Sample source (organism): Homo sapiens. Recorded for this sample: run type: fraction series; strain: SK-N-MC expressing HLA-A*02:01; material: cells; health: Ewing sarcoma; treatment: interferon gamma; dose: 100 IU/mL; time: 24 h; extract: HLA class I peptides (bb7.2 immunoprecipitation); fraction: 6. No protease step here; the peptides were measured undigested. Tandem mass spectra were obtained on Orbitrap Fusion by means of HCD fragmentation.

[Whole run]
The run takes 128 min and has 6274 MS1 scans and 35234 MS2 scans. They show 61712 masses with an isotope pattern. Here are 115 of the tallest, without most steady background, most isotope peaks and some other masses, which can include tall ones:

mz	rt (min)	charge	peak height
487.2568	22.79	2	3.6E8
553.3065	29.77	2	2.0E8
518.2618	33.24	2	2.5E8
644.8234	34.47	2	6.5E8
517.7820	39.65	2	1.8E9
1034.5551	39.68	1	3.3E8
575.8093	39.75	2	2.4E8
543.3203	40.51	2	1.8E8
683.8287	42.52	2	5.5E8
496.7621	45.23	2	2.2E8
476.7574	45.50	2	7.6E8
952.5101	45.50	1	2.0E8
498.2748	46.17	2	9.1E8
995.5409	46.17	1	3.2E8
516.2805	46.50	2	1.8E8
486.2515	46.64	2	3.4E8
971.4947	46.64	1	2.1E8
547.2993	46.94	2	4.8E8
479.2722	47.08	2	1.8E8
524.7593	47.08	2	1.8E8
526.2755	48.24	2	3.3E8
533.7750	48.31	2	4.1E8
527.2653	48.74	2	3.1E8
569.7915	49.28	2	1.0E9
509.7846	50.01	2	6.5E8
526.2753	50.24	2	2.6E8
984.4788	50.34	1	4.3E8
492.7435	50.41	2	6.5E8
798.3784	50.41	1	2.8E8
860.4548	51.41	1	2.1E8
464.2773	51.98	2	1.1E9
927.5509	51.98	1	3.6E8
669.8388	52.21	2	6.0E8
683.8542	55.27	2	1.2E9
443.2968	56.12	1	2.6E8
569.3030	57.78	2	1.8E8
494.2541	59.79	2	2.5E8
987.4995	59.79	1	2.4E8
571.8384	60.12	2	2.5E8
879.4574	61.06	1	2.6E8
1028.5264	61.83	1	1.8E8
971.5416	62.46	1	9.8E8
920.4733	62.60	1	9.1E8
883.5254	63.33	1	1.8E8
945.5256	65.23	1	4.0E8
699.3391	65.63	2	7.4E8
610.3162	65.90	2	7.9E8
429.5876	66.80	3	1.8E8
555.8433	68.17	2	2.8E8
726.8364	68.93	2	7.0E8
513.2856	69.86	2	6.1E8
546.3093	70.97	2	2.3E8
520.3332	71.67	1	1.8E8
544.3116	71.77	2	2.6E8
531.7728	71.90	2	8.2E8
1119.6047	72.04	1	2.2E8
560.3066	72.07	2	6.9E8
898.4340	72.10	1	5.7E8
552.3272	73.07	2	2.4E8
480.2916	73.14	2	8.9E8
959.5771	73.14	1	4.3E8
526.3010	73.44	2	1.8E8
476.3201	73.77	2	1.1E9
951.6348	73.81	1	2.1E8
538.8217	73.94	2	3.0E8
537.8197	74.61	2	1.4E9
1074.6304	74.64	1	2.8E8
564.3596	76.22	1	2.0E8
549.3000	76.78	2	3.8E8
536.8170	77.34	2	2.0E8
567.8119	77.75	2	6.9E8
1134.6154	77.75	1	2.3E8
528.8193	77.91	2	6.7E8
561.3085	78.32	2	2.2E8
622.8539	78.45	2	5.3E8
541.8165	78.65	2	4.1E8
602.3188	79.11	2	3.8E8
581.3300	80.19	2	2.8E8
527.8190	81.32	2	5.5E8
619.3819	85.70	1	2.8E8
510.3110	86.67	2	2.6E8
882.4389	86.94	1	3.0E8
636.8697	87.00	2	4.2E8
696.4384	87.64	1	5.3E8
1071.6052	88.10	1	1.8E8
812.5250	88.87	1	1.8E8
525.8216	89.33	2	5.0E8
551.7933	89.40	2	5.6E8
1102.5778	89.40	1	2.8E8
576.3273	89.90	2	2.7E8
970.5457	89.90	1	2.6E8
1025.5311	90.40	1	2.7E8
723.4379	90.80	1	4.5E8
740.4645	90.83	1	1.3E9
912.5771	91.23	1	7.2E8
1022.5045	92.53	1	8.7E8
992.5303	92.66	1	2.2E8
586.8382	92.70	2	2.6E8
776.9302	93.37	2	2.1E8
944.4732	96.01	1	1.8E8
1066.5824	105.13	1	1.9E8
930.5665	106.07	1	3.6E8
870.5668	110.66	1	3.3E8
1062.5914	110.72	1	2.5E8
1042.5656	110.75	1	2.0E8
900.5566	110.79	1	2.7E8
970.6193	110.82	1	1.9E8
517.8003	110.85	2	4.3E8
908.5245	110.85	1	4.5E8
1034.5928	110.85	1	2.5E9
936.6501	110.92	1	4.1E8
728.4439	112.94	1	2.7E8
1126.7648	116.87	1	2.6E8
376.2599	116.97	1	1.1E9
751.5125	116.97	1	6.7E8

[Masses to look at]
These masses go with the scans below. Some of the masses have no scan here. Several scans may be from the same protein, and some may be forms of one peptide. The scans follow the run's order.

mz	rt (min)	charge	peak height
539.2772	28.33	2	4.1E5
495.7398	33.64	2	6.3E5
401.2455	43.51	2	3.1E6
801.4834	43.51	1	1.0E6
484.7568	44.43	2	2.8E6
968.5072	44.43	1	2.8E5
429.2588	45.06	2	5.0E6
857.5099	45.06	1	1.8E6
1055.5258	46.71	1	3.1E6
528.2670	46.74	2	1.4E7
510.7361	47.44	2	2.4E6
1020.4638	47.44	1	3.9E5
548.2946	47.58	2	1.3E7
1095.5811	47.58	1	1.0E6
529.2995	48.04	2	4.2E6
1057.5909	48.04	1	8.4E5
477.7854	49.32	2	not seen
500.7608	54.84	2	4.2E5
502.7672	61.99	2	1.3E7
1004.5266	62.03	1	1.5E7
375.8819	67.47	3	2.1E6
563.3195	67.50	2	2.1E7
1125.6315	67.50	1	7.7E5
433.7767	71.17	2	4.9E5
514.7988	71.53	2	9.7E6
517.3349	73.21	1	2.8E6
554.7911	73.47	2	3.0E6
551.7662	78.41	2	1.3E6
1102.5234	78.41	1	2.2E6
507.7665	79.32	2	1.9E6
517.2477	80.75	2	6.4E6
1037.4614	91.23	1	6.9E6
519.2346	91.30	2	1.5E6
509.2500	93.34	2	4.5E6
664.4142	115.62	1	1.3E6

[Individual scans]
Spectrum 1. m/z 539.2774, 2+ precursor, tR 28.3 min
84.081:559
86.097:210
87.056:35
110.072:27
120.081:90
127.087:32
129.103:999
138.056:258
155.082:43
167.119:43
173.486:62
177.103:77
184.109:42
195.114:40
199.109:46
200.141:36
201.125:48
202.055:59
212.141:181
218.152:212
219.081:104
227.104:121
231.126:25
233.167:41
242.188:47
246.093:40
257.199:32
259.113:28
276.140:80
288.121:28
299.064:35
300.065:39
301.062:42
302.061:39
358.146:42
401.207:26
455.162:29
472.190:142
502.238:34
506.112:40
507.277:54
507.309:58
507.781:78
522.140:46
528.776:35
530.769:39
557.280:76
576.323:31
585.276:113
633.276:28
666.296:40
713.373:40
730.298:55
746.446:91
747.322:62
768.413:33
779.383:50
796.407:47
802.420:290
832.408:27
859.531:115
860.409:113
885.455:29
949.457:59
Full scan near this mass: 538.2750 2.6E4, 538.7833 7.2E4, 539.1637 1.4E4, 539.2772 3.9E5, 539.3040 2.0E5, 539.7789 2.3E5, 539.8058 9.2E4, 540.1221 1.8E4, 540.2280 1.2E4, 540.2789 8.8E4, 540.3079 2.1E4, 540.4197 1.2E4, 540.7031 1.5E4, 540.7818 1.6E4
Ions assigned: 218.152 (y2), 576.323 (y5), 802.420 (y7), 949.457 (y8), 276.140 (b2), 502.238 (b4), 633.276 (b5), 747.322 (b6), 860.409 (b7), 200.141 (y2-H2O), 201.125 (y2-NH3), 885.455 (y8-CH4SO), 212.141 (b2-CH4SO), 259.113 (b2-NH3), 730.298 (b6-NH3), 796.407 (b7-CH4SO), 832.408 (a7), 507.277 (p-CH4SO²⁺), 530.769 (p-NH3²⁺), 358.146 (internal PEM), 472.190 (internal PEMN), 585.276 (internal PEMNI), 713.373 (internal PEMNIK), 84.081 (immonium K-NH3), 86.097 (immonium L/I), 87.056 (immonium N)
Proposed peptide: KM(+15.99)PEMNIKA
Conf.: 0.99
Protein: Neuroblast differentiation-associated protein AHNAK (AHNAK, Q09666)

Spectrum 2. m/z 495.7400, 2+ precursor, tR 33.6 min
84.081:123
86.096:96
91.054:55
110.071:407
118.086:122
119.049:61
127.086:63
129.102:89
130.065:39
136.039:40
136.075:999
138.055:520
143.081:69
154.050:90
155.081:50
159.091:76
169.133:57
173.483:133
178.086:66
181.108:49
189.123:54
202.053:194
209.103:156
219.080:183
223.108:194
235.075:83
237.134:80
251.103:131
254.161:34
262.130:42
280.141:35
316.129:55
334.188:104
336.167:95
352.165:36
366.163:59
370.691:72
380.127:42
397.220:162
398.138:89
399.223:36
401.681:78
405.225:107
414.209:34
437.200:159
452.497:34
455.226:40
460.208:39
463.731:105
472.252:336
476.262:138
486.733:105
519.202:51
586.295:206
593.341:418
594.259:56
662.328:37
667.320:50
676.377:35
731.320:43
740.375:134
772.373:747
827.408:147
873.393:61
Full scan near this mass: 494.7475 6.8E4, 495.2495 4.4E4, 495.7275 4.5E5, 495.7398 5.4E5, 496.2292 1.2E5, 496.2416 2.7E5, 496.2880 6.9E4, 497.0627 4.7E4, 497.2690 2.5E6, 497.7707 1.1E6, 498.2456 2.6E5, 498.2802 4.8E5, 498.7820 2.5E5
Ions assigned: 118.086 (y1), 189.123 (y2), 397.220 (y4), 593.341 (y6), 740.375 (y7), 370.691 (y7²⁺), 827.408 (y8), 414.209 (y8²⁺), 251.103 (b2), 398.138 (b3), 594.259 (b5), 731.320 (b6), 366.163 (b6²⁺), 401.681 (b7²⁺), 873.393 (b8), 437.200 (b8²⁺), 676.377 (y7-CH4SO), 380.127 (b3-H2O), 667.320 (b6-CH4SO), 223.108 (a2), 486.733 (p-H2O²⁺), 143.081 (internal AA), 181.108 (internal HA-CO), 209.103 (internal HA), 235.075 (internal SM(+15.99)), 237.134 (internal VH), 280.141 (internal HAA), 334.188 (internal PVH), 405.225 (internal PVHA), 476.262 (internal PVHAA), 110.071 (immonium H), 136.075 (immonium Y)
Proposed peptide: YSM(+15.99)PVHAAV
Conf.: 0.99
Protein: Helicase-like transcription factor (HLTF, Q14527)
Probable co-eluting peptide: AM(+15.99)WNPREA, charge 2, m/z 495.73; its peaks: 219.080 (b2), 472.252 (y4), 519.202 (b4), 586.295 (y5), 772.373 (y6)

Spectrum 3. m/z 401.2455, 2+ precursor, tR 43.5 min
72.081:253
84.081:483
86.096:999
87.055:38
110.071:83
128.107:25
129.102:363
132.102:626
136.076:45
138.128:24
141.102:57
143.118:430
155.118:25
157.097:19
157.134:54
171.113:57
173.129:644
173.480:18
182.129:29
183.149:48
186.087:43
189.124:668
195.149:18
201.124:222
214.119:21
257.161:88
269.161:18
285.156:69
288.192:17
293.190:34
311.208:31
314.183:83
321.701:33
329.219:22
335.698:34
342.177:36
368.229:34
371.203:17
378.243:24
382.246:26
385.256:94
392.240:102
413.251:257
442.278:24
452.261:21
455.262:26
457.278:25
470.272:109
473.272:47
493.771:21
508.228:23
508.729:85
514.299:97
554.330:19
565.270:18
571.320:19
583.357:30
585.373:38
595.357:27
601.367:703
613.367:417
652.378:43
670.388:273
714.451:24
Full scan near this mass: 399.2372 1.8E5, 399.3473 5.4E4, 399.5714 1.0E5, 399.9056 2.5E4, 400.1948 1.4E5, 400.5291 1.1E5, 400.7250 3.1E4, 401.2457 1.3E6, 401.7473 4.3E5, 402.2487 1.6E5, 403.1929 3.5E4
Ions assigned: 132.102 (y1), 189.124 (y2), 288.192 (y3), 473.272 (y6), 601.367 (y7), 714.451 (y8), 201.124 (b2), 329.219 (b3), 457.278 (b5), 514.299 (b6), 613.367 (b7), 670.388 (b8), 335.698 (b8²⁺), 171.113 (y2-H2O), 311.208 (b3-H2O), 382.246 (b4-H2O), 595.357 (b7-H2O), 652.378 (b8-H2O), 173.129 (a2), 585.373 (a7), 392.240 (p-H2O²⁺), 129.102 (internal GV-CO), 157.097 (internal GV), 186.087 (internal AGG), 214.119 (internal GGV), 257.161 (internal KAG), 285.156 (internal AGGV), 314.183 (internal KAGG), 72.081 (immonium V), 84.081 (immonium K-NH3), 86.096 (immonium L/I)
Proposed peptide: SLKAGGVGL
Conf.: 0.99
Protein: Helicase-like transcription factor (HLTF, Q14527)

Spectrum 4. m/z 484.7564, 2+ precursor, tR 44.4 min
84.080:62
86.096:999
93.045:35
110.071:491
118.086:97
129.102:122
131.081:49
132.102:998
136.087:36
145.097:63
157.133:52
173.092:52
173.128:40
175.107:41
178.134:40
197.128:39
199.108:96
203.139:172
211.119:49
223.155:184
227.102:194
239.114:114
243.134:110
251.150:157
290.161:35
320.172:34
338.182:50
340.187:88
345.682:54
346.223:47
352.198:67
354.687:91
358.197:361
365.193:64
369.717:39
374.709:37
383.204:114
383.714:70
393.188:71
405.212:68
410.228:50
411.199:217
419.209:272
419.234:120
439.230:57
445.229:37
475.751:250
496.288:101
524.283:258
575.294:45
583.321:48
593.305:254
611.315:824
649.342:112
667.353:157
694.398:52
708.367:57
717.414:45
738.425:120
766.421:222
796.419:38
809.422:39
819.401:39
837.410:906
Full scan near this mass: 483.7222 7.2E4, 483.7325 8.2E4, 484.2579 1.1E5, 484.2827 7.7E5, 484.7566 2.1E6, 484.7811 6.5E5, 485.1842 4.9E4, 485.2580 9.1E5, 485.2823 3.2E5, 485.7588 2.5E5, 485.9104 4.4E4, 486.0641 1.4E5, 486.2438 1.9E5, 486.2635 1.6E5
Ions assigned: 132.102 (y1), 358.197 (y3), 445.229 (y4), 796.419 (y7), 173.092 (b2), 411.199 (b4), 524.283 (b5), 611.315 (b6), 708.367 (b7), 354.687 (b7²⁺), 837.410 (b8), 419.209 (b8²⁺), 243.134 (y2-H2O), 340.187 (y3-H2O), 393.188 (b4-H2O), 593.305 (b6-H2O), 345.682 (b7-H2O²⁺), 819.401 (b8-H2O), 145.097 (a2), 383.204 (a4), 496.288 (a5), 583.321 (a6), 475.751 (p-H2O²⁺), 199.108 (internal PE-CO), 211.119 (internal TH-CO), 223.155 (internal HL-CO), 227.102 (internal PE), 239.114 (internal TH), 251.150 (internal HL), 320.172 (internal HLS-H2O), 338.182 (internal HLS), 352.198 (internal THL), 439.230 (internal THLS), 86.096 (immonium L/I), 110.071 (immonium H)
Proposed peptide: ATTHLSPEL
Conf.: 0.99
Protein: MMS19 nucleotide excision repair protein homolog (MMS19, Q96T76)

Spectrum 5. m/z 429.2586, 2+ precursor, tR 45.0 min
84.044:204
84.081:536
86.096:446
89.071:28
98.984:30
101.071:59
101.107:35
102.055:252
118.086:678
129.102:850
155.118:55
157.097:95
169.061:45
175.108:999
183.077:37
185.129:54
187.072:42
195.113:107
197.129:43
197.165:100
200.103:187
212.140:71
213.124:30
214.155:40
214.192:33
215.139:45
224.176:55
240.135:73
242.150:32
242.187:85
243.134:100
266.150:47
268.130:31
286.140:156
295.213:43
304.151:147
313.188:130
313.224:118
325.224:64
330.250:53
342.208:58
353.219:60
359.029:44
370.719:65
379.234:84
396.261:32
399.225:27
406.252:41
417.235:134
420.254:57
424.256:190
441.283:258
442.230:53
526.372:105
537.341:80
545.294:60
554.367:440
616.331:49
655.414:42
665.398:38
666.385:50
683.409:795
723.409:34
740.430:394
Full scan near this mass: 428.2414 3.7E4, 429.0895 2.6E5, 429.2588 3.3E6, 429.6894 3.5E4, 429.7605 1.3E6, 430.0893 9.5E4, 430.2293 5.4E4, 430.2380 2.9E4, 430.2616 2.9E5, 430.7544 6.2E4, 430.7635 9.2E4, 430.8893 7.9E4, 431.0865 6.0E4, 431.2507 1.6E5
Ions assigned: 118.086 (y1), 175.108 (y2), 304.151 (y3), 417.235 (y4), 545.294 (y5), 616.331 (y6), 242.187 (b2), 313.224 (b3), 441.283 (b4), 554.367 (b5), 683.409 (b6), 342.208 (b6²⁺), 740.430 (b7), 370.719 (b7²⁺), 157.097 (y2-H2O), 286.140 (y3-H2O), 399.225 (y4-H2O), 224.176 (b2-H2O), 295.213 (b3-H2O), 424.256 (b4-NH3), 212.140 (b4-H2O²⁺), 537.341 (b5-NH3), 665.398 (b6-H2O), 666.385 (b6-NH3), 723.409 (b7-NH3), 101.107 (a1), 214.192 (a2), 526.372 (a5), 655.414 (a6), 420.254 (p-H2O²⁺), 169.061 (internal EG-H2O), 185.129 (internal LA), 187.072 (internal EG), 200.103 (internal AQ), 214.155 (internal QI-CO), 215.139 (internal IE-CO), 242.150 (internal QI), 243.134 (internal IE), 313.188 (internal LAQ), 442.230 (internal AQIE), 84.044 (immonium E-H2O), 84.081 (immonium K-NH3), 86.096 (immonium L/I), 101.071 (immonium Q), 102.055 (immonium E)
Proposed peptide: KLAQIEGV
Conf.: 0.99
Protein: Helicase-like transcription factor (HLTF, Q14527)

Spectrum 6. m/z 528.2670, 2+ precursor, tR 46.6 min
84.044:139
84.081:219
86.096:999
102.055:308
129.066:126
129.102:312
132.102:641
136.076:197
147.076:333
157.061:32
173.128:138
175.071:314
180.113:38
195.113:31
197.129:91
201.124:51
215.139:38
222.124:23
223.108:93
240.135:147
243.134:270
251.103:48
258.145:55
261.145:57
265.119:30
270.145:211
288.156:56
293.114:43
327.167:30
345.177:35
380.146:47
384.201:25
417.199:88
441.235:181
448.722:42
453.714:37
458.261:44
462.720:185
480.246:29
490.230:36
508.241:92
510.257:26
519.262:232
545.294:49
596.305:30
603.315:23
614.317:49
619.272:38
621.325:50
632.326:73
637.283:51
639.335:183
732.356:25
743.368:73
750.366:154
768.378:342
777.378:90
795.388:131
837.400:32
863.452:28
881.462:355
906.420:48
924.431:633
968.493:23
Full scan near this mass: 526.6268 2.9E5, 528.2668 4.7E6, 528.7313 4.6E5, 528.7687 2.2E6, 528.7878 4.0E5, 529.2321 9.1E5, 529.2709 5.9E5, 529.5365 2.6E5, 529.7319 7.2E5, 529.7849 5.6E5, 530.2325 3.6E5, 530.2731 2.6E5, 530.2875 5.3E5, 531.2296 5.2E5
Ions assigned: 132.102 (y1), 261.145 (y2), 639.335 (y5), 768.378 (y6), 881.462 (y7), 441.235 (y7²⁺), 968.493 (y8), 175.071 (b2), 288.156 (b3), 417.199 (b4), 545.294 (b5), 632.326 (b6), 795.388 (b7), 924.431 (b8), 462.720 (b8²⁺), 243.134 (y2-H2O), 621.325 (y5-H2O), 750.366 (y6-H2O), 863.452 (y7-H2O), 157.061 (b2-H2O), 270.145 (b3-H2O), 614.317 (b6-H2O), 777.378 (b7-H2O), 906.420 (b8-H2O), 453.714 (b8-H2O²⁺), 147.076 (a2), 519.262 (p-H2O²⁺), 173.128 (internal SL-CO), 201.124 (internal SL), 223.108 (internal SY-CO), 240.135 (internal EK-H2O), 251.103 (internal SY), 258.145 (internal EK), 265.119 (internal YE-CO), 293.114 (internal YE), 327.167 (internal EKS-H2O), 345.177 (internal EKS), 380.146 (internal SYE), 458.261 (internal SLEK), 508.241 (internal EKSY), 84.044 (immonium E-H2O), 84.081 (immonium K-NH3), 86.096 (immonium L/I), 102.055 (immonium E), 136.076 (immonium Y)
Proposed peptide: SSLEKSYEL
Conf.: 0.99
Protein: Actin, cytoplasmic 2 (ACTG1, P63261) (or a close relative)

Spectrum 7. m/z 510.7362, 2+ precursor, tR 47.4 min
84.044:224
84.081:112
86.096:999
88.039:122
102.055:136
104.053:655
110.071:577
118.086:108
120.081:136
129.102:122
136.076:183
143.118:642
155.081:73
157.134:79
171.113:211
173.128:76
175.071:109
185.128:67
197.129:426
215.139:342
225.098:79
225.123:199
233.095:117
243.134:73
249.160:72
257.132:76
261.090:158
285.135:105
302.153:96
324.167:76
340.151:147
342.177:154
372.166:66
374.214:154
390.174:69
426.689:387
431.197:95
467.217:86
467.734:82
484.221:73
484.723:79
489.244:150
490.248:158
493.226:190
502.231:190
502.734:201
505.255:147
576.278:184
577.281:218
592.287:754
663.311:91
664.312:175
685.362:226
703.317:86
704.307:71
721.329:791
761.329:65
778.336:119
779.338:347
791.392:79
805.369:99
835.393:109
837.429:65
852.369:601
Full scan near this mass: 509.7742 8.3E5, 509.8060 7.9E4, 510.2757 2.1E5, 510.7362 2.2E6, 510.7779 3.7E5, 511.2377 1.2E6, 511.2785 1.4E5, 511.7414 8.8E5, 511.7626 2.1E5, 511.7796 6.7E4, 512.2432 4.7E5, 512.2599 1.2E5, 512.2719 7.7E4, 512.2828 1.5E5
Ions assigned: 118.086 (y1), 342.177 (y3), 489.244 (y4), 576.278 (y5), 663.311 (y6), 778.336 (y7), 243.134 (b2), 324.167 (y3-H2O), 225.123 (b2-H2O), 340.151 (b3-H2O), 102.055 (a1), 215.139 (a2), 372.166 (internal SFH), 84.044 (immonium E-H2O), 86.096 (immonium L/I), 88.039 (immonium D), 110.071 (immonium H), 120.081 (immonium F)
Proposed peptide: ELDSSFHSV
Conf.: 0.99
Protein: KAT8 regulatory NSL complex subunit 1-like protein (KANSL1L, A0AUZ9)

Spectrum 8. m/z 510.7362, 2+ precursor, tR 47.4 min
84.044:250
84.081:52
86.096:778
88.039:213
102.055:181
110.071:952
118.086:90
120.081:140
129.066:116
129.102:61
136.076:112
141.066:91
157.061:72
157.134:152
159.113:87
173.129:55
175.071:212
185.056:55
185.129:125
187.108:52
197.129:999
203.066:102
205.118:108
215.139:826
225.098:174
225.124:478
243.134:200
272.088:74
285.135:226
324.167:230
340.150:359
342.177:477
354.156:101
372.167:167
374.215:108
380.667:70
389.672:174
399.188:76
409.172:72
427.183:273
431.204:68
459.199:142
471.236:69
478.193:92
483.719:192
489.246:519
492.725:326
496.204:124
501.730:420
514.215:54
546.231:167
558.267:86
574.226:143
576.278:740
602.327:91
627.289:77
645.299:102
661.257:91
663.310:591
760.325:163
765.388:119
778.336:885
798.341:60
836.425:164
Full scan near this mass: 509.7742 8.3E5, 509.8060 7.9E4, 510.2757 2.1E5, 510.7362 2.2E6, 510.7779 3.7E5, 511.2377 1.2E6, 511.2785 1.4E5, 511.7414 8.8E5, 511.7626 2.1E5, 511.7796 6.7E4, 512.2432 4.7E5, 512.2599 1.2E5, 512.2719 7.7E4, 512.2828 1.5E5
Same precursor as scan 7 and at about the same time. Shared peaks include scan 7's b2, y1, y3, y4, y5, y6 and y7.
Ions assigned: 118.086 (y1), 205.118 (y2), 342.177 (y3), 489.246 (y4), 576.278 (y5), 663.310 (y6), 778.336 (y7), 389.672 (y7²⁺), 243.134 (b2), 187.108 (y2-H2O), 324.167 (y3-H2O), 471.236 (y4-H2O), 558.267 (y5-H2O), 645.299 (y6-H2O), 760.325 (y7-H2O), 380.667 (y7-H2O²⁺), 225.124 (b2-H2O), 340.150 (b3-H2O), 427.183 (b4-H2O), 514.215 (b5-H2O), 798.341 (b7-H2O), 102.055 (a1), 215.139 (a2), 501.730 (p-H2O²⁺), 157.061 (internal SS-H2O), 175.071 (internal SS), 185.056 (internal DS-H2O), 203.066 (internal DS), 225.098 (internal HS), 285.135 (internal FH), 354.156 (internal SFH-H2O), 372.167 (internal SFH), 459.199 (internal SSFH), 84.044 (immonium E-H2O), 86.096 (immonium L/I), 88.039 (immonium D), 110.071 (immonium H), 120.081 (immonium F)
Proposed peptide: ELDSSFHSV
Conf.: 0.99
Protein: KAT8 regulatory NSL complex subunit 1-like protein (KANSL1L, A0AUZ9)

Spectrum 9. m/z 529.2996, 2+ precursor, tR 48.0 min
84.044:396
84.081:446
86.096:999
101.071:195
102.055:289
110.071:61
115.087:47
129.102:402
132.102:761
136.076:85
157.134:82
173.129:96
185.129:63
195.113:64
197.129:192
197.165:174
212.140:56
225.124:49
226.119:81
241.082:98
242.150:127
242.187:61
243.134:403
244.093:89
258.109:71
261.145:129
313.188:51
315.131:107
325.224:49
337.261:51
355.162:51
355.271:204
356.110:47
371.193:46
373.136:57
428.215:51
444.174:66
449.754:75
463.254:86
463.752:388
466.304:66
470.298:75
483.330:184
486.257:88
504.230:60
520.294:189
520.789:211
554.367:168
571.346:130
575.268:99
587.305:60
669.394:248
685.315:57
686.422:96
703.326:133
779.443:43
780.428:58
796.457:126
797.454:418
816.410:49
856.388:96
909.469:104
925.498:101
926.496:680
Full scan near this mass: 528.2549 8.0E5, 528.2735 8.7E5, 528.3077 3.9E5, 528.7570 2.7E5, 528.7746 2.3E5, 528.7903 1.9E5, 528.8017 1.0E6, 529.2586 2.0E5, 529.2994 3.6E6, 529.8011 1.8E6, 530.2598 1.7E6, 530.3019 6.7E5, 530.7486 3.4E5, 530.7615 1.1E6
Ions assigned: 132.102 (y1), 261.145 (y2), 504.230 (y4), 575.268 (y5), 703.326 (y6), 816.410 (y7), 242.187 (b2), 355.271 (b3), 483.330 (b4), 554.367 (b5), 669.394 (b6), 797.454 (b7), 926.496 (b8), 463.752 (b8²⁺), 243.134 (y2-H2O), 371.193 (y3-H2O), 685.315 (y6-H2O), 337.261 (b3-H2O), 466.304 (b4-NH3), 779.443 (b7-H2O), 780.428 (b7-NH3), 909.469 (b8-NH3), 520.294 (p-H2O²⁺), 520.789 (p-NH3²⁺), 242.150 (internal LQ), 244.093 (internal DQ), 258.109 (internal QE), 313.188 (internal LQA), 315.131 (internal QAD), 373.136 (internal DQE), 428.215 (internal LQAD), 444.174 (internal ADQE), 84.044 (immonium E-H2O), 84.081 (immonium K-NH3), 86.096 (immonium L/I), 101.071 (immonium Q), 102.055 (immonium E)
Proposed peptide: KILQADQEL
Conf.: 0.99
Protein: Apolipoprotein L1 (APOL1, O14791)
Probable co-eluting peptide: KVLETPQEI, charge 2, m/z 528.80; its peaks: 470.298 (b4), 486.257 (y4), 571.346 (b5), 587.305 (y5), 796.457 (b7), 925.498 (b8)

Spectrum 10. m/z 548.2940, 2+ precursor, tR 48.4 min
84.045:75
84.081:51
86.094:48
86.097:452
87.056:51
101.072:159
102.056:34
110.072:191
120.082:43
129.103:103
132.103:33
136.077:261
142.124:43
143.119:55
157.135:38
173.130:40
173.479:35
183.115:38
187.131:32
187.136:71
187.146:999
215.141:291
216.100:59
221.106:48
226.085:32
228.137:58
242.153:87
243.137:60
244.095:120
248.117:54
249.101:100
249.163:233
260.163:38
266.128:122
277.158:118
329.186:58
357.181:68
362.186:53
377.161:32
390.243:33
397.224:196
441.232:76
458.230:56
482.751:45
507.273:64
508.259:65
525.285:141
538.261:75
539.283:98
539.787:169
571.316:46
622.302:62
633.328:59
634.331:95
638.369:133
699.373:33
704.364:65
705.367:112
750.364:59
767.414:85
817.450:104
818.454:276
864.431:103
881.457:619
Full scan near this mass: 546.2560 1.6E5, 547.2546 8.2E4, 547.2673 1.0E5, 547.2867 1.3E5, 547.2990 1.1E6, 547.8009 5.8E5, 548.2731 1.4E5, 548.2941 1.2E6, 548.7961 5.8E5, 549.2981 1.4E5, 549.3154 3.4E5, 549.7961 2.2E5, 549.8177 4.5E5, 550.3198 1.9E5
Ions assigned: 132.103 (y1), 260.163 (y2), 397.224 (y3), 525.285 (y4), 638.369 (y5), 767.414 (y6), 881.457 (y7), 441.232 (y7²⁺), 215.141 (b2), 329.186 (b3), 458.230 (b4), 571.316 (b5), 699.373 (b6), 482.751 (b8²⁺), 242.153 (y2-H2O), 243.137 (y2-NH3), 507.273 (y4-H2O), 508.259 (y4-NH3), 864.431 (y7-NH3), 187.146 (a2), 539.787 (p-NH3²⁺), 216.100 (internal NE-CO), 226.085 (internal NE-H2O), 228.137 (internal LN), 244.095 (internal NE), 266.128 (internal QH), 357.181 (internal LNE), 84.045 (immonium E-H2O), 86.097 (immonium L/I), 87.056 (immonium N), 101.072 (immonium Q), 102.056 (immonium E), 110.072 (immonium H)
Proposed peptide: TLNEIQHQL
Conf.: 0.99
Protein: EMILIN-1 (EMILIN1, Q9Y6C2)

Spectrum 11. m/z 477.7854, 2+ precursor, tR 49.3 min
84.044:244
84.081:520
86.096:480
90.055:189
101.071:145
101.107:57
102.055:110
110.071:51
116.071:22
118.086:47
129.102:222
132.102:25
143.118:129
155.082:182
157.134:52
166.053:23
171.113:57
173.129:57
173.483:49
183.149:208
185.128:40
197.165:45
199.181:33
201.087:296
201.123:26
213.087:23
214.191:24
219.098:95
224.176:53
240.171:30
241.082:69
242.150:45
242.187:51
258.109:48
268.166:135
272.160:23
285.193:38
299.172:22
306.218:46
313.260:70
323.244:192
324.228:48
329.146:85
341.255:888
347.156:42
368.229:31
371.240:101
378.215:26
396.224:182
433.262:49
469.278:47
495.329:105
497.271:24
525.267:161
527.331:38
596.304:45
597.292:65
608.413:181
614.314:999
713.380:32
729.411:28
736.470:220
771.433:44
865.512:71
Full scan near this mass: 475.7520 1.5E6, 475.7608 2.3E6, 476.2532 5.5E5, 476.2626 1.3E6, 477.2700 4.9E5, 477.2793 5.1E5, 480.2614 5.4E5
Ions assigned: 90.055 (y1), 219.098 (y2), 347.156 (y3), 614.314 (y6), 713.380 (y7), 242.187 (b2), 341.255 (b3), 495.329 (b5), 608.413 (b6), 736.470 (b7), 865.512 (b8), 433.262 (b8²⁺), 201.087 (y2-H2O), 329.146 (y3-H2O), 596.304 (y6-H2O), 597.292 (y6-NH3), 224.176 (b2-H2O), 323.244 (b3-H2O), 324.228 (b3-NH3), 101.107 (a1), 214.191 (a2), 313.260 (a3), 143.118 (internal GL-CO), 155.082 (internal PG), 171.113 (internal GL), 242.150 (internal LQ), 258.109 (internal QE), 268.166 (internal PGL), 299.172 (internal GLQ), 396.224 (internal PGLQ), 525.267 (internal PGLQE), 84.044 (immonium E-H2O), 84.081 (immonium K-NH3), 86.096 (immonium L/I), 101.071 (immonium Q), 102.055 (immonium E)
Proposed peptide: KLVPGLQEA
Conf.: 0.99
Protein: Polycomb group RING finger protein 3 (PCGF3, Q3KNV8)

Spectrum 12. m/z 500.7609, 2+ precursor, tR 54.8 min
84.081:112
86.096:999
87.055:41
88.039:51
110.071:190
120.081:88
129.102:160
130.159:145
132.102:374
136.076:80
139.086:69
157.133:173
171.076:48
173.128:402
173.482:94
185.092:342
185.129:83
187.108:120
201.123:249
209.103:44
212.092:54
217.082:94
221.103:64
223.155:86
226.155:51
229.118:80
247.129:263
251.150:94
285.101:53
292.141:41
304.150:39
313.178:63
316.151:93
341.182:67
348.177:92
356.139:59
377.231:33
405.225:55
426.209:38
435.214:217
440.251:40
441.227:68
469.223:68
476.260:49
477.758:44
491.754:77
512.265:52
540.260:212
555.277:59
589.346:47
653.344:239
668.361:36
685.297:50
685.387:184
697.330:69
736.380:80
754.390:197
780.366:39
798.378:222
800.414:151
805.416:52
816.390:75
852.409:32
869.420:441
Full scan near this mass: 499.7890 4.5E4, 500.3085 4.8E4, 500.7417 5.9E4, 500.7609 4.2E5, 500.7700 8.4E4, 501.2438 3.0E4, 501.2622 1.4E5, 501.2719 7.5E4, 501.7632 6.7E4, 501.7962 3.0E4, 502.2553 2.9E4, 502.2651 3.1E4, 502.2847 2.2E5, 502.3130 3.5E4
Ions assigned: 132.102 (y1), 247.129 (y2), 348.177 (y3), 816.390 (y7), 185.129 (b2), 469.223 (b4), 540.260 (b5), 653.344 (b6), 754.390 (b7), 869.420 (b8), 435.214 (b8²⁺), 229.118 (y2-H2O), 798.378 (y7-H2O), 405.225 (b4-CH4SO), 476.260 (b5-CH4SO), 589.346 (b6-CH4SO), 736.380 (b7-H2O), 805.416 (b8-CH4SO), 426.209 (b8-H2O²⁺), 157.133 (a2), 441.227 (a4), 512.265 (a5), 491.754 (p-H2O²⁺), 209.103 (internal HA), 217.082 (internal TD), 285.101 (internal M(+15.99)H), 356.139 (internal M(+15.99)HA), 86.096 (immonium L/I), 88.039 (immonium D), 110.071 (immonium H)
Proposed peptide: ALM(+15.99)HALTDL
Conf.: 0.99
Protein: Helicase-like transcription factor (HLTF, Q14527)

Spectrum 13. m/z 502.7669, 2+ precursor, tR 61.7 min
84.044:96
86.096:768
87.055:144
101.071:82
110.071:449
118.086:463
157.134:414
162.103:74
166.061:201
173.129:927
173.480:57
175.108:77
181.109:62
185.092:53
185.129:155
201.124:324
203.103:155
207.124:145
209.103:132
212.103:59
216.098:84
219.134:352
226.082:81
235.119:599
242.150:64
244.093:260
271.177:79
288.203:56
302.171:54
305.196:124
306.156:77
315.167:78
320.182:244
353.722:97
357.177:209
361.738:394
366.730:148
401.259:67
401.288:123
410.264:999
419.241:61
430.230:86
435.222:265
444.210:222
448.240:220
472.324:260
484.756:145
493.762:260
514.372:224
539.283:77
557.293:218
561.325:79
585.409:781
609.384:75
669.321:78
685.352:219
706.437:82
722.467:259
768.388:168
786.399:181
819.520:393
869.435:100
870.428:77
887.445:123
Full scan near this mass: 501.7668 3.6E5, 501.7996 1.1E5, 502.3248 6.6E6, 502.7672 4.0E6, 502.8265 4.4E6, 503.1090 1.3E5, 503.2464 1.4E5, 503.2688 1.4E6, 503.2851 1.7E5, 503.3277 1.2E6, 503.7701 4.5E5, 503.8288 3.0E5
Ions assigned: 118.086 (y1), 219.134 (y2), 320.182 (y3), 448.240 (y4), 561.325 (y5), 201.124 (b2), 315.167 (b3), 444.210 (b4), 557.293 (b5), 685.352 (b6), 786.399 (b7), 887.445 (b8), 302.171 (y3-H2O), 430.230 (y4-H2O), 539.283 (b5-H2O), 768.388 (b7-H2O), 869.435 (b8-H2O), 870.428 (b8-NH3), 173.129 (a2), 493.762 (p-H2O²⁺), 357.177 (internal LNE), 84.044 (immonium E-H2O), 86.096 (immonium L/I), 87.055 (immonium N), 101.071 (immonium Q)
Proposed peptide: SLNELQTTV
Conf.: 0.99
Protein: EMILIN-1 (EMILIN1, Q9Y6C2)
Probable co-eluting peptide: ALPHAILRL, charge 2, m/z 502.33; its peaks: 185.129 (b2), 288.203 (y2), 401.288 (y3), 419.241 (b4), 514.372 (y4), 585.409 (y5), 722.467 (y6), 819.520 (y7)

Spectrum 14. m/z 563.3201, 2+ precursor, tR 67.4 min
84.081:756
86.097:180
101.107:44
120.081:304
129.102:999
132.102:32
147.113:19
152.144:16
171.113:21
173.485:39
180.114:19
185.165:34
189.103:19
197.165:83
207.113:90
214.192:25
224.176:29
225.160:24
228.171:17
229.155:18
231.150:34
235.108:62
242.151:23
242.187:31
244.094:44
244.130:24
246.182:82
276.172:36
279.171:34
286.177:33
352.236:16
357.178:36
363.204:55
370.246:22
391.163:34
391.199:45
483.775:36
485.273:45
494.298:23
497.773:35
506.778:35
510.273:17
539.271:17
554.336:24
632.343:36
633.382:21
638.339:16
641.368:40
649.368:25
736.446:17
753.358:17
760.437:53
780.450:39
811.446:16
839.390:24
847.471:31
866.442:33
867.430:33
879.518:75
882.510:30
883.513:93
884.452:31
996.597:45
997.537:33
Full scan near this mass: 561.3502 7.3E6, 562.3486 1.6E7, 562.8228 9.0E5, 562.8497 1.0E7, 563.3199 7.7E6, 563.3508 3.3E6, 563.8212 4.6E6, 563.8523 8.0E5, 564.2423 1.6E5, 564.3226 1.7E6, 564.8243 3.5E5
Ions assigned: 132.102 (y1), 279.171 (y2), 494.298 (y4), 641.368 (y5), 884.452 (y7), 997.537 (y8), 242.187 (b2), 370.246 (b3), 485.273 (b4), 632.343 (b5), 760.437 (b6), 847.471 (b7), 497.773 (b8²⁺), 866.442 (y7-H2O), 867.430 (y7-NH3), 224.176 (b2-H2O), 225.160 (b2-NH3), 352.236 (b3-H2O), 101.107 (a1), 214.192 (a2), 357.178 (internal LQD), 363.204 (internal FKS), 391.163 (internal QDF), 391.199 (internal DFK), 510.273 (internal FKSF), 84.081 (immonium K-NH3), 86.097 (immonium L/I), 120.081 (immonium F)
Proposed peptide: KLQDFKSFL
Conf.: 0.99
Protein: Serine hydroxymethyltransferase, mitochondrial (SHMT2, P34897)

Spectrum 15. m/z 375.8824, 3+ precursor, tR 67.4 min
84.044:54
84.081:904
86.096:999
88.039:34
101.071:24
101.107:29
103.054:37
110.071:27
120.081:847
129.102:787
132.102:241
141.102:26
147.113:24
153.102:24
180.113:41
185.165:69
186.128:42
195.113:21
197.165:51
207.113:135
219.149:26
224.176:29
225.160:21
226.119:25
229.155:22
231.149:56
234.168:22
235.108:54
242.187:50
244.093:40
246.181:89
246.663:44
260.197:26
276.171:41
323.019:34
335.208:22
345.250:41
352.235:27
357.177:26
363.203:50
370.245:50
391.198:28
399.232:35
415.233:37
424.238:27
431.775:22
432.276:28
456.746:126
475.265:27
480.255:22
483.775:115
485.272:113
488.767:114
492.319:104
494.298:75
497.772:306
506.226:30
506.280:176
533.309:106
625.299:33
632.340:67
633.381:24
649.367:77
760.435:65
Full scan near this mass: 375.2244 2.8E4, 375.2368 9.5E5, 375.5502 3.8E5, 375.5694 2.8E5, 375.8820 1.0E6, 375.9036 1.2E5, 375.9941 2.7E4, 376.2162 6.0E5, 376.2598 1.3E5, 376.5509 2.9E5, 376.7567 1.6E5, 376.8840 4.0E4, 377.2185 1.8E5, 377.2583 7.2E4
The same neutral mass as scan 14, in a different charge state and at about the same time. Recurring here: scan 14's b2, b3, b4, b5, b6, b8²⁺, y1 and y4.
Ions assigned: 132.102 (y1), 494.298 (y4), 242.187 (b2), 370.245 (b3), 485.272 (b4), 632.340 (b5), 760.435 (b6), 424.238 (b7²⁺), 497.772 (b8²⁺), 224.176 (b2-H2O), 225.160 (b2-NH3), 352.235 (b3-H2O), 415.233 (b7-H2O²⁺), 488.767 (b8-H2O²⁺), 101.107 (a1), 207.113 (internal SF-CO), 235.108 (internal SF), 244.093 (internal QD), 276.171 (internal FK), 357.177 (internal LQD), 363.203 (internal FKS), 391.198 (internal DFK), 84.044 (immonium Q-NH3), 84.081 (immonium K-NH3), 86.096 (immonium L/I), 88.039 (immonium D), 101.071 (immonium Q), 120.081 (immonium F)
Proposed peptide: KLQDFKSFL
Conf.: 0.99
Protein: Serine hydroxymethyltransferase, mitochondrial (SHMT2, P34897)

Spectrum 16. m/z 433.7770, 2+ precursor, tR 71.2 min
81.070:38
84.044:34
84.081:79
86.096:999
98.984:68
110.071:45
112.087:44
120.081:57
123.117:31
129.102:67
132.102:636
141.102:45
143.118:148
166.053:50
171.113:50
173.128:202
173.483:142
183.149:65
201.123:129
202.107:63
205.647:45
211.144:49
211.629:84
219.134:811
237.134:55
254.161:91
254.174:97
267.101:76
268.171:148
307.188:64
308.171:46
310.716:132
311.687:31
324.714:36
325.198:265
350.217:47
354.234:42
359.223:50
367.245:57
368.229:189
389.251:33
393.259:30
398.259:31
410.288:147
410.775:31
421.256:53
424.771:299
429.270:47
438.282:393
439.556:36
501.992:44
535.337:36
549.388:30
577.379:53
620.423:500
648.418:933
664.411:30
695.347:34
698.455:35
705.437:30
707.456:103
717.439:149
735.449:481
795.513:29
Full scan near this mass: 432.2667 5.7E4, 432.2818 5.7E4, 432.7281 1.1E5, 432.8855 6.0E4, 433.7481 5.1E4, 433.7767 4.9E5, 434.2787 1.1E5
Ions assigned: 132.102 (y1), 219.134 (y2), 429.270 (y4), 698.455 (y6), 795.513 (y7), 398.259 (y7²⁺), 325.198 (b3), 438.282 (b4), 535.337 (b5), 268.171 (b5²⁺), 648.418 (b6), 324.714 (b6²⁺), 735.449 (b7), 368.229 (b7²⁺), 201.123 (y2-H2O), 389.251 (y7-H2O²⁺), 307.188 (b3-H2O), 308.171 (b3-NH3), 421.256 (b4-NH3), 717.439 (b7-H2O), 359.223 (b7-H2O²⁺), 141.102 (a2), 410.288 (a4), 620.423 (a6), 707.456 (a7), 424.771 (p-H2O²⁺), 183.149 (internal LP-CO), 211.144 (internal LP), 254.161 (internal PR), 367.245 (internal PRL), 577.379 (internal PRLPL), 664.411 (internal PRLPLS), 86.096 (immonium L/I), 112.087 (immonium R-NH3)
Proposed peptide: APRLPLSL
Conf.: 0.99
Protein: Leucine-rich PPR motif-containing protein, mitochondrial (LRPPRC, P42704)

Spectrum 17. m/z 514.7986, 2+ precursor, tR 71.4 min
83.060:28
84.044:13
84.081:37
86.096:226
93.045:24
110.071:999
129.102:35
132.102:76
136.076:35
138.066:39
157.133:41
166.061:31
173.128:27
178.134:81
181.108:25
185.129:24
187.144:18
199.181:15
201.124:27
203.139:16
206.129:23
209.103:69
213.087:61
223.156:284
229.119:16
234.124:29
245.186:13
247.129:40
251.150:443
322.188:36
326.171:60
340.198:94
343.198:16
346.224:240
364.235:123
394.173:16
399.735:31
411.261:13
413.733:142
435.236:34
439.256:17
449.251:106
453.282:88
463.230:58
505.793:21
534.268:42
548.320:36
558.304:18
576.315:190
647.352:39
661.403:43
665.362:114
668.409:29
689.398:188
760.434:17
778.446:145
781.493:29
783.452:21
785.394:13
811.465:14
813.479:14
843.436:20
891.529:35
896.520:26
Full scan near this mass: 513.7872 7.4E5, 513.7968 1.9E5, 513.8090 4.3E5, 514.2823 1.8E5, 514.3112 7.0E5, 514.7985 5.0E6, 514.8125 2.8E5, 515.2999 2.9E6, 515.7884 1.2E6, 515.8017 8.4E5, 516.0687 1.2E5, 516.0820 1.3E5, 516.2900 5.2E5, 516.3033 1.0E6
Ions assigned: 132.102 (y1), 203.139 (y2), 340.198 (y3), 453.282 (y4), 665.362 (y6), 778.446 (y7), 891.529 (y8), 251.150 (b2), 364.235 (b3), 576.315 (b5), 689.398 (b6), 413.733 (b7²⁺), 449.251 (b8²⁺), 185.129 (y2-H2O), 322.188 (y3-H2O), 647.352 (y6-H2O), 760.434 (y7-H2O), 346.224 (b3-H2O), 558.304 (b5-H2O), 223.156 (a2), 548.320 (a5), 661.403 (a6), 505.793 (p-H2O²⁺), 181.108 (internal HA-CO), 201.124 (internal DL-CO), 209.103 (internal HA), 213.087 (internal PD), 229.119 (internal DL), 326.171 (internal LPD), 439.256 (internal LLPD), 463.230 (internal PDLH), 534.268 (internal PDLHA), 86.096 (immonium L/I), 110.071 (immonium H)
Proposed peptide: HLLPDLHAL
Conf.: 0.99
Protein: NHL repeat-containing protein 2 (NHLRC2, Q8NBF2)

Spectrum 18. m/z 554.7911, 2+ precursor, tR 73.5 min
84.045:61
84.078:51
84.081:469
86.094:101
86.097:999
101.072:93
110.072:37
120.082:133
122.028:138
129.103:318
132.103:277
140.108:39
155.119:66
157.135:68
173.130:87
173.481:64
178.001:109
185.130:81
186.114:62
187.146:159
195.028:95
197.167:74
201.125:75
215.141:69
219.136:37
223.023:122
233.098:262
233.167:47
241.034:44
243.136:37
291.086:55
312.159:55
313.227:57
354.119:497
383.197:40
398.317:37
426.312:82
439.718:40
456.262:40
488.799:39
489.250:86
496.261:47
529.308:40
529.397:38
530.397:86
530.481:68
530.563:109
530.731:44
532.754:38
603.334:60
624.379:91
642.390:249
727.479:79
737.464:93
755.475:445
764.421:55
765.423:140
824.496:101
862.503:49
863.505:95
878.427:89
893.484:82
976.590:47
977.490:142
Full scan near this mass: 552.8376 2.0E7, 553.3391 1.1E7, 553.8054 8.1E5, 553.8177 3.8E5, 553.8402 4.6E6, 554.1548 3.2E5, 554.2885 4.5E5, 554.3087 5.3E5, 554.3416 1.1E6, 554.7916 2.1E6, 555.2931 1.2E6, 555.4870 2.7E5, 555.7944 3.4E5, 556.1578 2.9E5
Ions assigned: no assignments
Proposed peptide: no peptide assigned

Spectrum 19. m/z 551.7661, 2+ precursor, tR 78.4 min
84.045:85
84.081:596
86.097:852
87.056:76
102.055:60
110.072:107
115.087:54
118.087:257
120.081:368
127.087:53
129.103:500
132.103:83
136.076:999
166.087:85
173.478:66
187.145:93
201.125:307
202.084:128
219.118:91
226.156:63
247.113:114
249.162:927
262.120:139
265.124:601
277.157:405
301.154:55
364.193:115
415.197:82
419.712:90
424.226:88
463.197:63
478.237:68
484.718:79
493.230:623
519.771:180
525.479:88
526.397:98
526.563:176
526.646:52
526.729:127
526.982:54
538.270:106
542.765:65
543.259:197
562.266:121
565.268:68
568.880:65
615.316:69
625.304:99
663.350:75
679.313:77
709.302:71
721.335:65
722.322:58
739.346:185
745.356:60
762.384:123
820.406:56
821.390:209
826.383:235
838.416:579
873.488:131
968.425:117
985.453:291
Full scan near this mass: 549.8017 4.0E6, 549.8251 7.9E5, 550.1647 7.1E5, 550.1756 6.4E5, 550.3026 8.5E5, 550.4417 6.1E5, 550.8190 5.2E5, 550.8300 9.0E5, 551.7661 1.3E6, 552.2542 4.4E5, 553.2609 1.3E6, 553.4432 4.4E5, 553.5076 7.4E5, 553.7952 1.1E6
Ions assigned: 118.087 (y1), 265.124 (y2), 364.193 (y3), 478.237 (y4), 565.268 (y5), 679.313 (y6), 826.383 (y7), 277.157 (b2), 424.226 (b3), 538.270 (b4), 625.304 (b5), 739.346 (b6), 838.416 (b7), 985.453 (b8), 201.125 (y2-CH4SO), 247.113 (y2-H2O), 615.316 (y6-CH4SO), 762.384 (y7-CH4SO), 721.335 (b6-H2O), 722.322 (b6-NH3), 820.406 (b7-H2O), 821.390 (b7-NH3), 968.425 (b8-NH3), 249.162 (a2), 519.771 (p-CH4SO²⁺), 542.765 (p-H2O²⁺), 543.259 (p-NH3²⁺), 202.084 (internal NS), 262.120 (internal FN), 301.154 (internal SNV), 415.197 (internal NSNV), 463.197 (internal FNSN), 86.097 (immonium L/I), 87.056 (immonium N), 120.081 (immonium F), 136.076 (immonium Y)
Proposed peptide: YIFNSNVM(+15.99)V
Conf.: 0.99
Protein: Signal peptide peptidase-like 3 (SPPL3, Q8TCT6)

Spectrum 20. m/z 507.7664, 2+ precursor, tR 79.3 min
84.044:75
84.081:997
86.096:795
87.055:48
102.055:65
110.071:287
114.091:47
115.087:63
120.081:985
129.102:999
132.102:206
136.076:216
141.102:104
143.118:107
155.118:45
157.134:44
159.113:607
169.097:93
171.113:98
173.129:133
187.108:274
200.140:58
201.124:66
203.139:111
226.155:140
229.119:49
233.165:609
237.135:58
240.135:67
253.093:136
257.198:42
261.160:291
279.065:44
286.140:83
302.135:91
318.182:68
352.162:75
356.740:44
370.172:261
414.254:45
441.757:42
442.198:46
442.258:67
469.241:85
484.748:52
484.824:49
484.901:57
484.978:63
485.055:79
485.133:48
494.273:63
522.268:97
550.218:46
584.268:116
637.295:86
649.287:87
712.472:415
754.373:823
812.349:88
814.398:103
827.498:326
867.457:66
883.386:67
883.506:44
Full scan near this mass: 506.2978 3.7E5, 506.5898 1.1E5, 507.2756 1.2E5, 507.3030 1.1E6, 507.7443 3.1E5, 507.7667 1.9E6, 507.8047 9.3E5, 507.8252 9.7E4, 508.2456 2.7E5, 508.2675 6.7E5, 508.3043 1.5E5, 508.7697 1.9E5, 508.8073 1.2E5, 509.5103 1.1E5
Ions assigned: 370.172 (y3), 469.241 (y4), 584.268 (y5), 754.373 (y7), 867.457 (y8), 261.160 (b2), 318.182 (b3), 352.162 (y3-H2O), 233.165 (a2), 286.140 (internal GID), 86.096 (immonium L/I), 110.071 (immonium H), 120.081 (immonium F)
Proposed peptide: FLGIDVHDV
Conf.: 0.99
Protein: Xaa-Pro dipeptidase (PEPD, P12955)

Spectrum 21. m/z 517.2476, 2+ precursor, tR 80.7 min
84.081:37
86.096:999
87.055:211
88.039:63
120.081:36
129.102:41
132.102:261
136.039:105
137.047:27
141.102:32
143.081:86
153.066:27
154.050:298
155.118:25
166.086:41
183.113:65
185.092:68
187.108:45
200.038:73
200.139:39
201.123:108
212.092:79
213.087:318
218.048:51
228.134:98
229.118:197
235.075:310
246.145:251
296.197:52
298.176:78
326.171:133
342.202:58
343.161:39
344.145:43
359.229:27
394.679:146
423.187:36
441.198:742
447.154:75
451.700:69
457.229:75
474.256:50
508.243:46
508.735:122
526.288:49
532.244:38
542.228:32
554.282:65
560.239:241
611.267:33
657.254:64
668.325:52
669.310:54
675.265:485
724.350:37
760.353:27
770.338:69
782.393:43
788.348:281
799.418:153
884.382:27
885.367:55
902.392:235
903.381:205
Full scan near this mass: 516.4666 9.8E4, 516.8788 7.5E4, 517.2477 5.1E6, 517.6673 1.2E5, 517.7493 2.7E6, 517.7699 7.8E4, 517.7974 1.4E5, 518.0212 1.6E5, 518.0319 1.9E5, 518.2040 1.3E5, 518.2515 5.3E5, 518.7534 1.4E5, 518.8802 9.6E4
Ions assigned: 132.102 (y1), 246.145 (y2), 359.229 (y3), 474.256 (y4), 799.418 (y7), 235.075 (b2), 447.154 (b4), 560.239 (b5), 675.265 (b6), 788.348 (b7), 902.392 (b8), 228.134 (y2-H2O), 229.118 (y2-NH3), 342.202 (y3-NH3), 457.229 (y4-NH3), 782.393 (y7-NH3), 542.228 (b5-H2O), 611.267 (b6-CH4SO), 657.254 (b6-H2O), 724.350 (b7-CH4SO), 770.338 (b7-H2O), 884.382 (b8-H2O), 885.367 (b8-NH3), 532.244 (a5), 760.353 (a7), 508.243 (p-H2O²⁺), 508.735 (p-NH3²⁺), 185.092 (internal PD-CO), 213.087 (internal PD), 326.171 (internal PDI), 343.161 (internal DLN), 344.145 (internal DID), 441.198 (internal PDID), 554.282 (internal PDIDL), 668.325 (internal PDIDLN), 86.096 (immonium L/I), 87.055 (immonium N), 88.039 (immonium D)
Proposed peptide: SM(+15.99)PDIDLNL
Conf.: 0.50
Could also be: SM(+15.99)PDLDLNL, 0.50
Leucine and isoleucine cannot be told apart here.
Protein: Neuroblast differentiation-associated protein AHNAK (AHNAK, Q09666)

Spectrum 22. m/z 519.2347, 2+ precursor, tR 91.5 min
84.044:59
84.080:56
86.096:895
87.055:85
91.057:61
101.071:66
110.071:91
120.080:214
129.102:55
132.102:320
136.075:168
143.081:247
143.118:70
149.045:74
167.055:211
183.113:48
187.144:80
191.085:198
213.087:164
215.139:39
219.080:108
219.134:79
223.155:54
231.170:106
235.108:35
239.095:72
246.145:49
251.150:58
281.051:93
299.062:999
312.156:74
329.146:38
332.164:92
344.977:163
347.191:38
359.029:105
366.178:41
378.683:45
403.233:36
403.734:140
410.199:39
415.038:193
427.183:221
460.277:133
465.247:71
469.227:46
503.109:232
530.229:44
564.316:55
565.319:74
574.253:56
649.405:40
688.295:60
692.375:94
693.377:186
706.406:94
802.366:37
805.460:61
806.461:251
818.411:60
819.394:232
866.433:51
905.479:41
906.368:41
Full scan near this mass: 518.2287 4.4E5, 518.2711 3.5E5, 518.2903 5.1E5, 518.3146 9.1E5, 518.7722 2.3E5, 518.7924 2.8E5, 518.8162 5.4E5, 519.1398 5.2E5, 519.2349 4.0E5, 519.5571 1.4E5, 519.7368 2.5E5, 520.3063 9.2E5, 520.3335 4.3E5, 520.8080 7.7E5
Ions assigned: 132.102 (y1), 246.145 (y2), 819.394 (y7), 219.080 (b2), 530.229 (b5), 906.368 (b8), 802.366 (y7-NH3), 191.085 (a2), 312.156 (internal PDV), 427.183 (internal PDVD), 574.253 (internal PDVDF), 688.295 (internal PDVDFN), 86.096 (immonium L/I), 87.055 (immonium N), 120.080 (immonium F)
Proposed peptide: SMPDVDFNL
Conf.: 0.98
Protein: Neuroblast differentiation-associated protein AHNAK (AHNAK, Q09666)

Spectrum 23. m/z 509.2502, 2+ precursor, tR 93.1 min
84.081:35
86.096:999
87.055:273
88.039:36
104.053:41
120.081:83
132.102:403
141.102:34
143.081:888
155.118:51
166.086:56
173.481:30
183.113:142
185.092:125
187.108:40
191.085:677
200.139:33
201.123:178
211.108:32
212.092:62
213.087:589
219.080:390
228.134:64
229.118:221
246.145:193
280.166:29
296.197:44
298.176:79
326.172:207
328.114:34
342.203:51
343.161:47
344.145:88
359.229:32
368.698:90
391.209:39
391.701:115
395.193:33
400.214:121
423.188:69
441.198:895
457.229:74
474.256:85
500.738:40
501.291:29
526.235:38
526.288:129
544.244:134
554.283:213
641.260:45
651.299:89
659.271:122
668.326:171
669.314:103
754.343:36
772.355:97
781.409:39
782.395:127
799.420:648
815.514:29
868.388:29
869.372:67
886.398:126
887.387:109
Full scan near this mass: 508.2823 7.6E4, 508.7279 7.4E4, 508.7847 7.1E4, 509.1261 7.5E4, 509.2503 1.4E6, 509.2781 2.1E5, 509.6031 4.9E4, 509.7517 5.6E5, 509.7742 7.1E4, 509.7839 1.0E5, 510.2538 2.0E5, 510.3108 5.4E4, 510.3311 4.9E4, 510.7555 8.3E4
Ions assigned: 132.102 (y1), 246.145 (y2), 359.229 (y3), 474.256 (y4), 799.420 (y7), 219.080 (b2), 544.244 (b5), 659.271 (b6), 772.355 (b7), 886.398 (b8), 228.134 (y2-H2O), 229.118 (y2-NH3), 342.203 (y3-NH3), 457.229 (y4-NH3), 781.409 (y7-H2O), 782.395 (y7-NH3), 526.235 (b5-H2O), 641.260 (b6-H2O), 754.343 (b7-H2O), 868.388 (b8-H2O), 869.372 (b8-NH3), 191.085 (a2), 500.738 (p-NH3²⁺), 185.092 (internal PD-CO), 213.087 (internal PD), 326.172 (internal PDI), 343.161 (internal DLN), 344.145 (internal DID), 441.198 (internal PDID), 554.283 (internal PDIDL), 668.326 (internal PDIDLN), 86.096 (immonium L/I), 87.055 (immonium N), 88.039 (immonium D), 104.053 (immonium M)
Proposed peptide: SMPDIDLNL
Conf.: 0.35
Could also be: SMPDLDLNL, 0.35; SMPEVDLNL, 0.30
Protein: Neuroblast differentiation-associated protein AHNAK (AHNAK, Q09666), if the peptide is right

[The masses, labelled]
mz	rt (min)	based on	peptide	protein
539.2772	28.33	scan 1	KM(+15.99)PEMNIKA	AHNAK
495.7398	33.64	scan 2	YSM(+15.99)PVHAAV	HLTF
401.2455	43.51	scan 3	SLKAGGVGL	HLTF
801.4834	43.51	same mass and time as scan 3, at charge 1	SLKAGGVGL	HLTF
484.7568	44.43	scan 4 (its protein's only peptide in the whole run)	ATTHLSPEL	MMS19 (rests on one peptide)
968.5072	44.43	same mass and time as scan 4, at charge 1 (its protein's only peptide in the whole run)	ATTHLSPEL	MMS19 (rests on one peptide)
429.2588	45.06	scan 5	KLAQIEGV	HLTF
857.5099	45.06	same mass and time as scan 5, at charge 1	KLAQIEGV	HLTF
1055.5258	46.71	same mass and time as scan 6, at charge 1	SSLEKSYEL	ACTG1 (or a close relative)
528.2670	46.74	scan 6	SSLEKSYEL	ACTG1 (or a close relative)
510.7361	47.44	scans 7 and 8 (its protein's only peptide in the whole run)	ELDSSFHSV	KANSL1L (rests on one peptide)
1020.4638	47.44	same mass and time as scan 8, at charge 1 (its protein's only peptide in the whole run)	ELDSSFHSV	KANSL1L (rests on one peptide)
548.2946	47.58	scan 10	TLNEIQHQL	EMILIN1
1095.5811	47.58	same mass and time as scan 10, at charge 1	TLNEIQHQL	EMILIN1
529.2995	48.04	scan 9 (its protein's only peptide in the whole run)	KILQADQEL	APOL1 (rests on one peptide)
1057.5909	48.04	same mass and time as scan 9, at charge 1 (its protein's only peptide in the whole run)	KILQADQEL	APOL1 (rests on one peptide)
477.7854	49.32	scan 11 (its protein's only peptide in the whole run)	KLVPGLQEA	PCGF3 (rests on one peptide)
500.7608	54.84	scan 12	ALM(+15.99)HALTDL	HLTF
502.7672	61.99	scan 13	SLNELQTTV	EMILIN1
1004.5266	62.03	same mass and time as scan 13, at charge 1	SLNELQTTV	EMILIN1
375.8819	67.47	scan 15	KLQDFKSFL	SHMT2
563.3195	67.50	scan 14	KLQDFKSFL	SHMT2
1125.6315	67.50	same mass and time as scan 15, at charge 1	KLQDFKSFL	SHMT2
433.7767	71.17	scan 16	APRLPLSL	LRPPRC
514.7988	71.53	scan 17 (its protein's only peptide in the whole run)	HLLPDLHAL	NHLRC2 (rests on one peptide)
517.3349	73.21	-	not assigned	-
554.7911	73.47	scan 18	not assigned	-
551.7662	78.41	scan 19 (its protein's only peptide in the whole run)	YIFNSNVM(+15.99)V	SPPL3 (rests on one peptide)
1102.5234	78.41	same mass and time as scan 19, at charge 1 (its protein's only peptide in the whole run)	YIFNSNVM(+15.99)V	SPPL3 (rests on one peptide)
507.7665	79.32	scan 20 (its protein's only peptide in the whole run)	FLGIDVHDV	PEPD (rests on one peptide)
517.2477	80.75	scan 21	SM(+15.99)PDIDLNL (I or L uncertain)	AHNAK
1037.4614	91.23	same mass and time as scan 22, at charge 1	SMPDVDFNL	AHNAK
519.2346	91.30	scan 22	SMPDVDFNL	AHNAK
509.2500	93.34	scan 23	SMPDIDLNL (only a guess)	AHNAK, if the peptide is right
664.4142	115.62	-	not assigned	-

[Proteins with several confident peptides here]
- Scans 1, 21 and 22: 3 peptides of Neuroblast differentiation-associated protein AHNAK (AHNAK, Q09666). These scans cover residues 935-943, 2313-2321 and 2708-2716 of its 5890 residues. Scan 23 may belong here too.
- Scans 2, 3, 5 and 12: 4 peptides of Helicase-like transcription factor (HLTF, Q14527). These scans cover residues 126-133, 195-203, 837-845 and 911-919 of its 1009 residues.
- Scans 10 and 13: 2 peptides of EMILIN-1 (EMILIN1, Q9Y6C2). These scans cover residues 236-244 and 660-668 of its 1016 residues.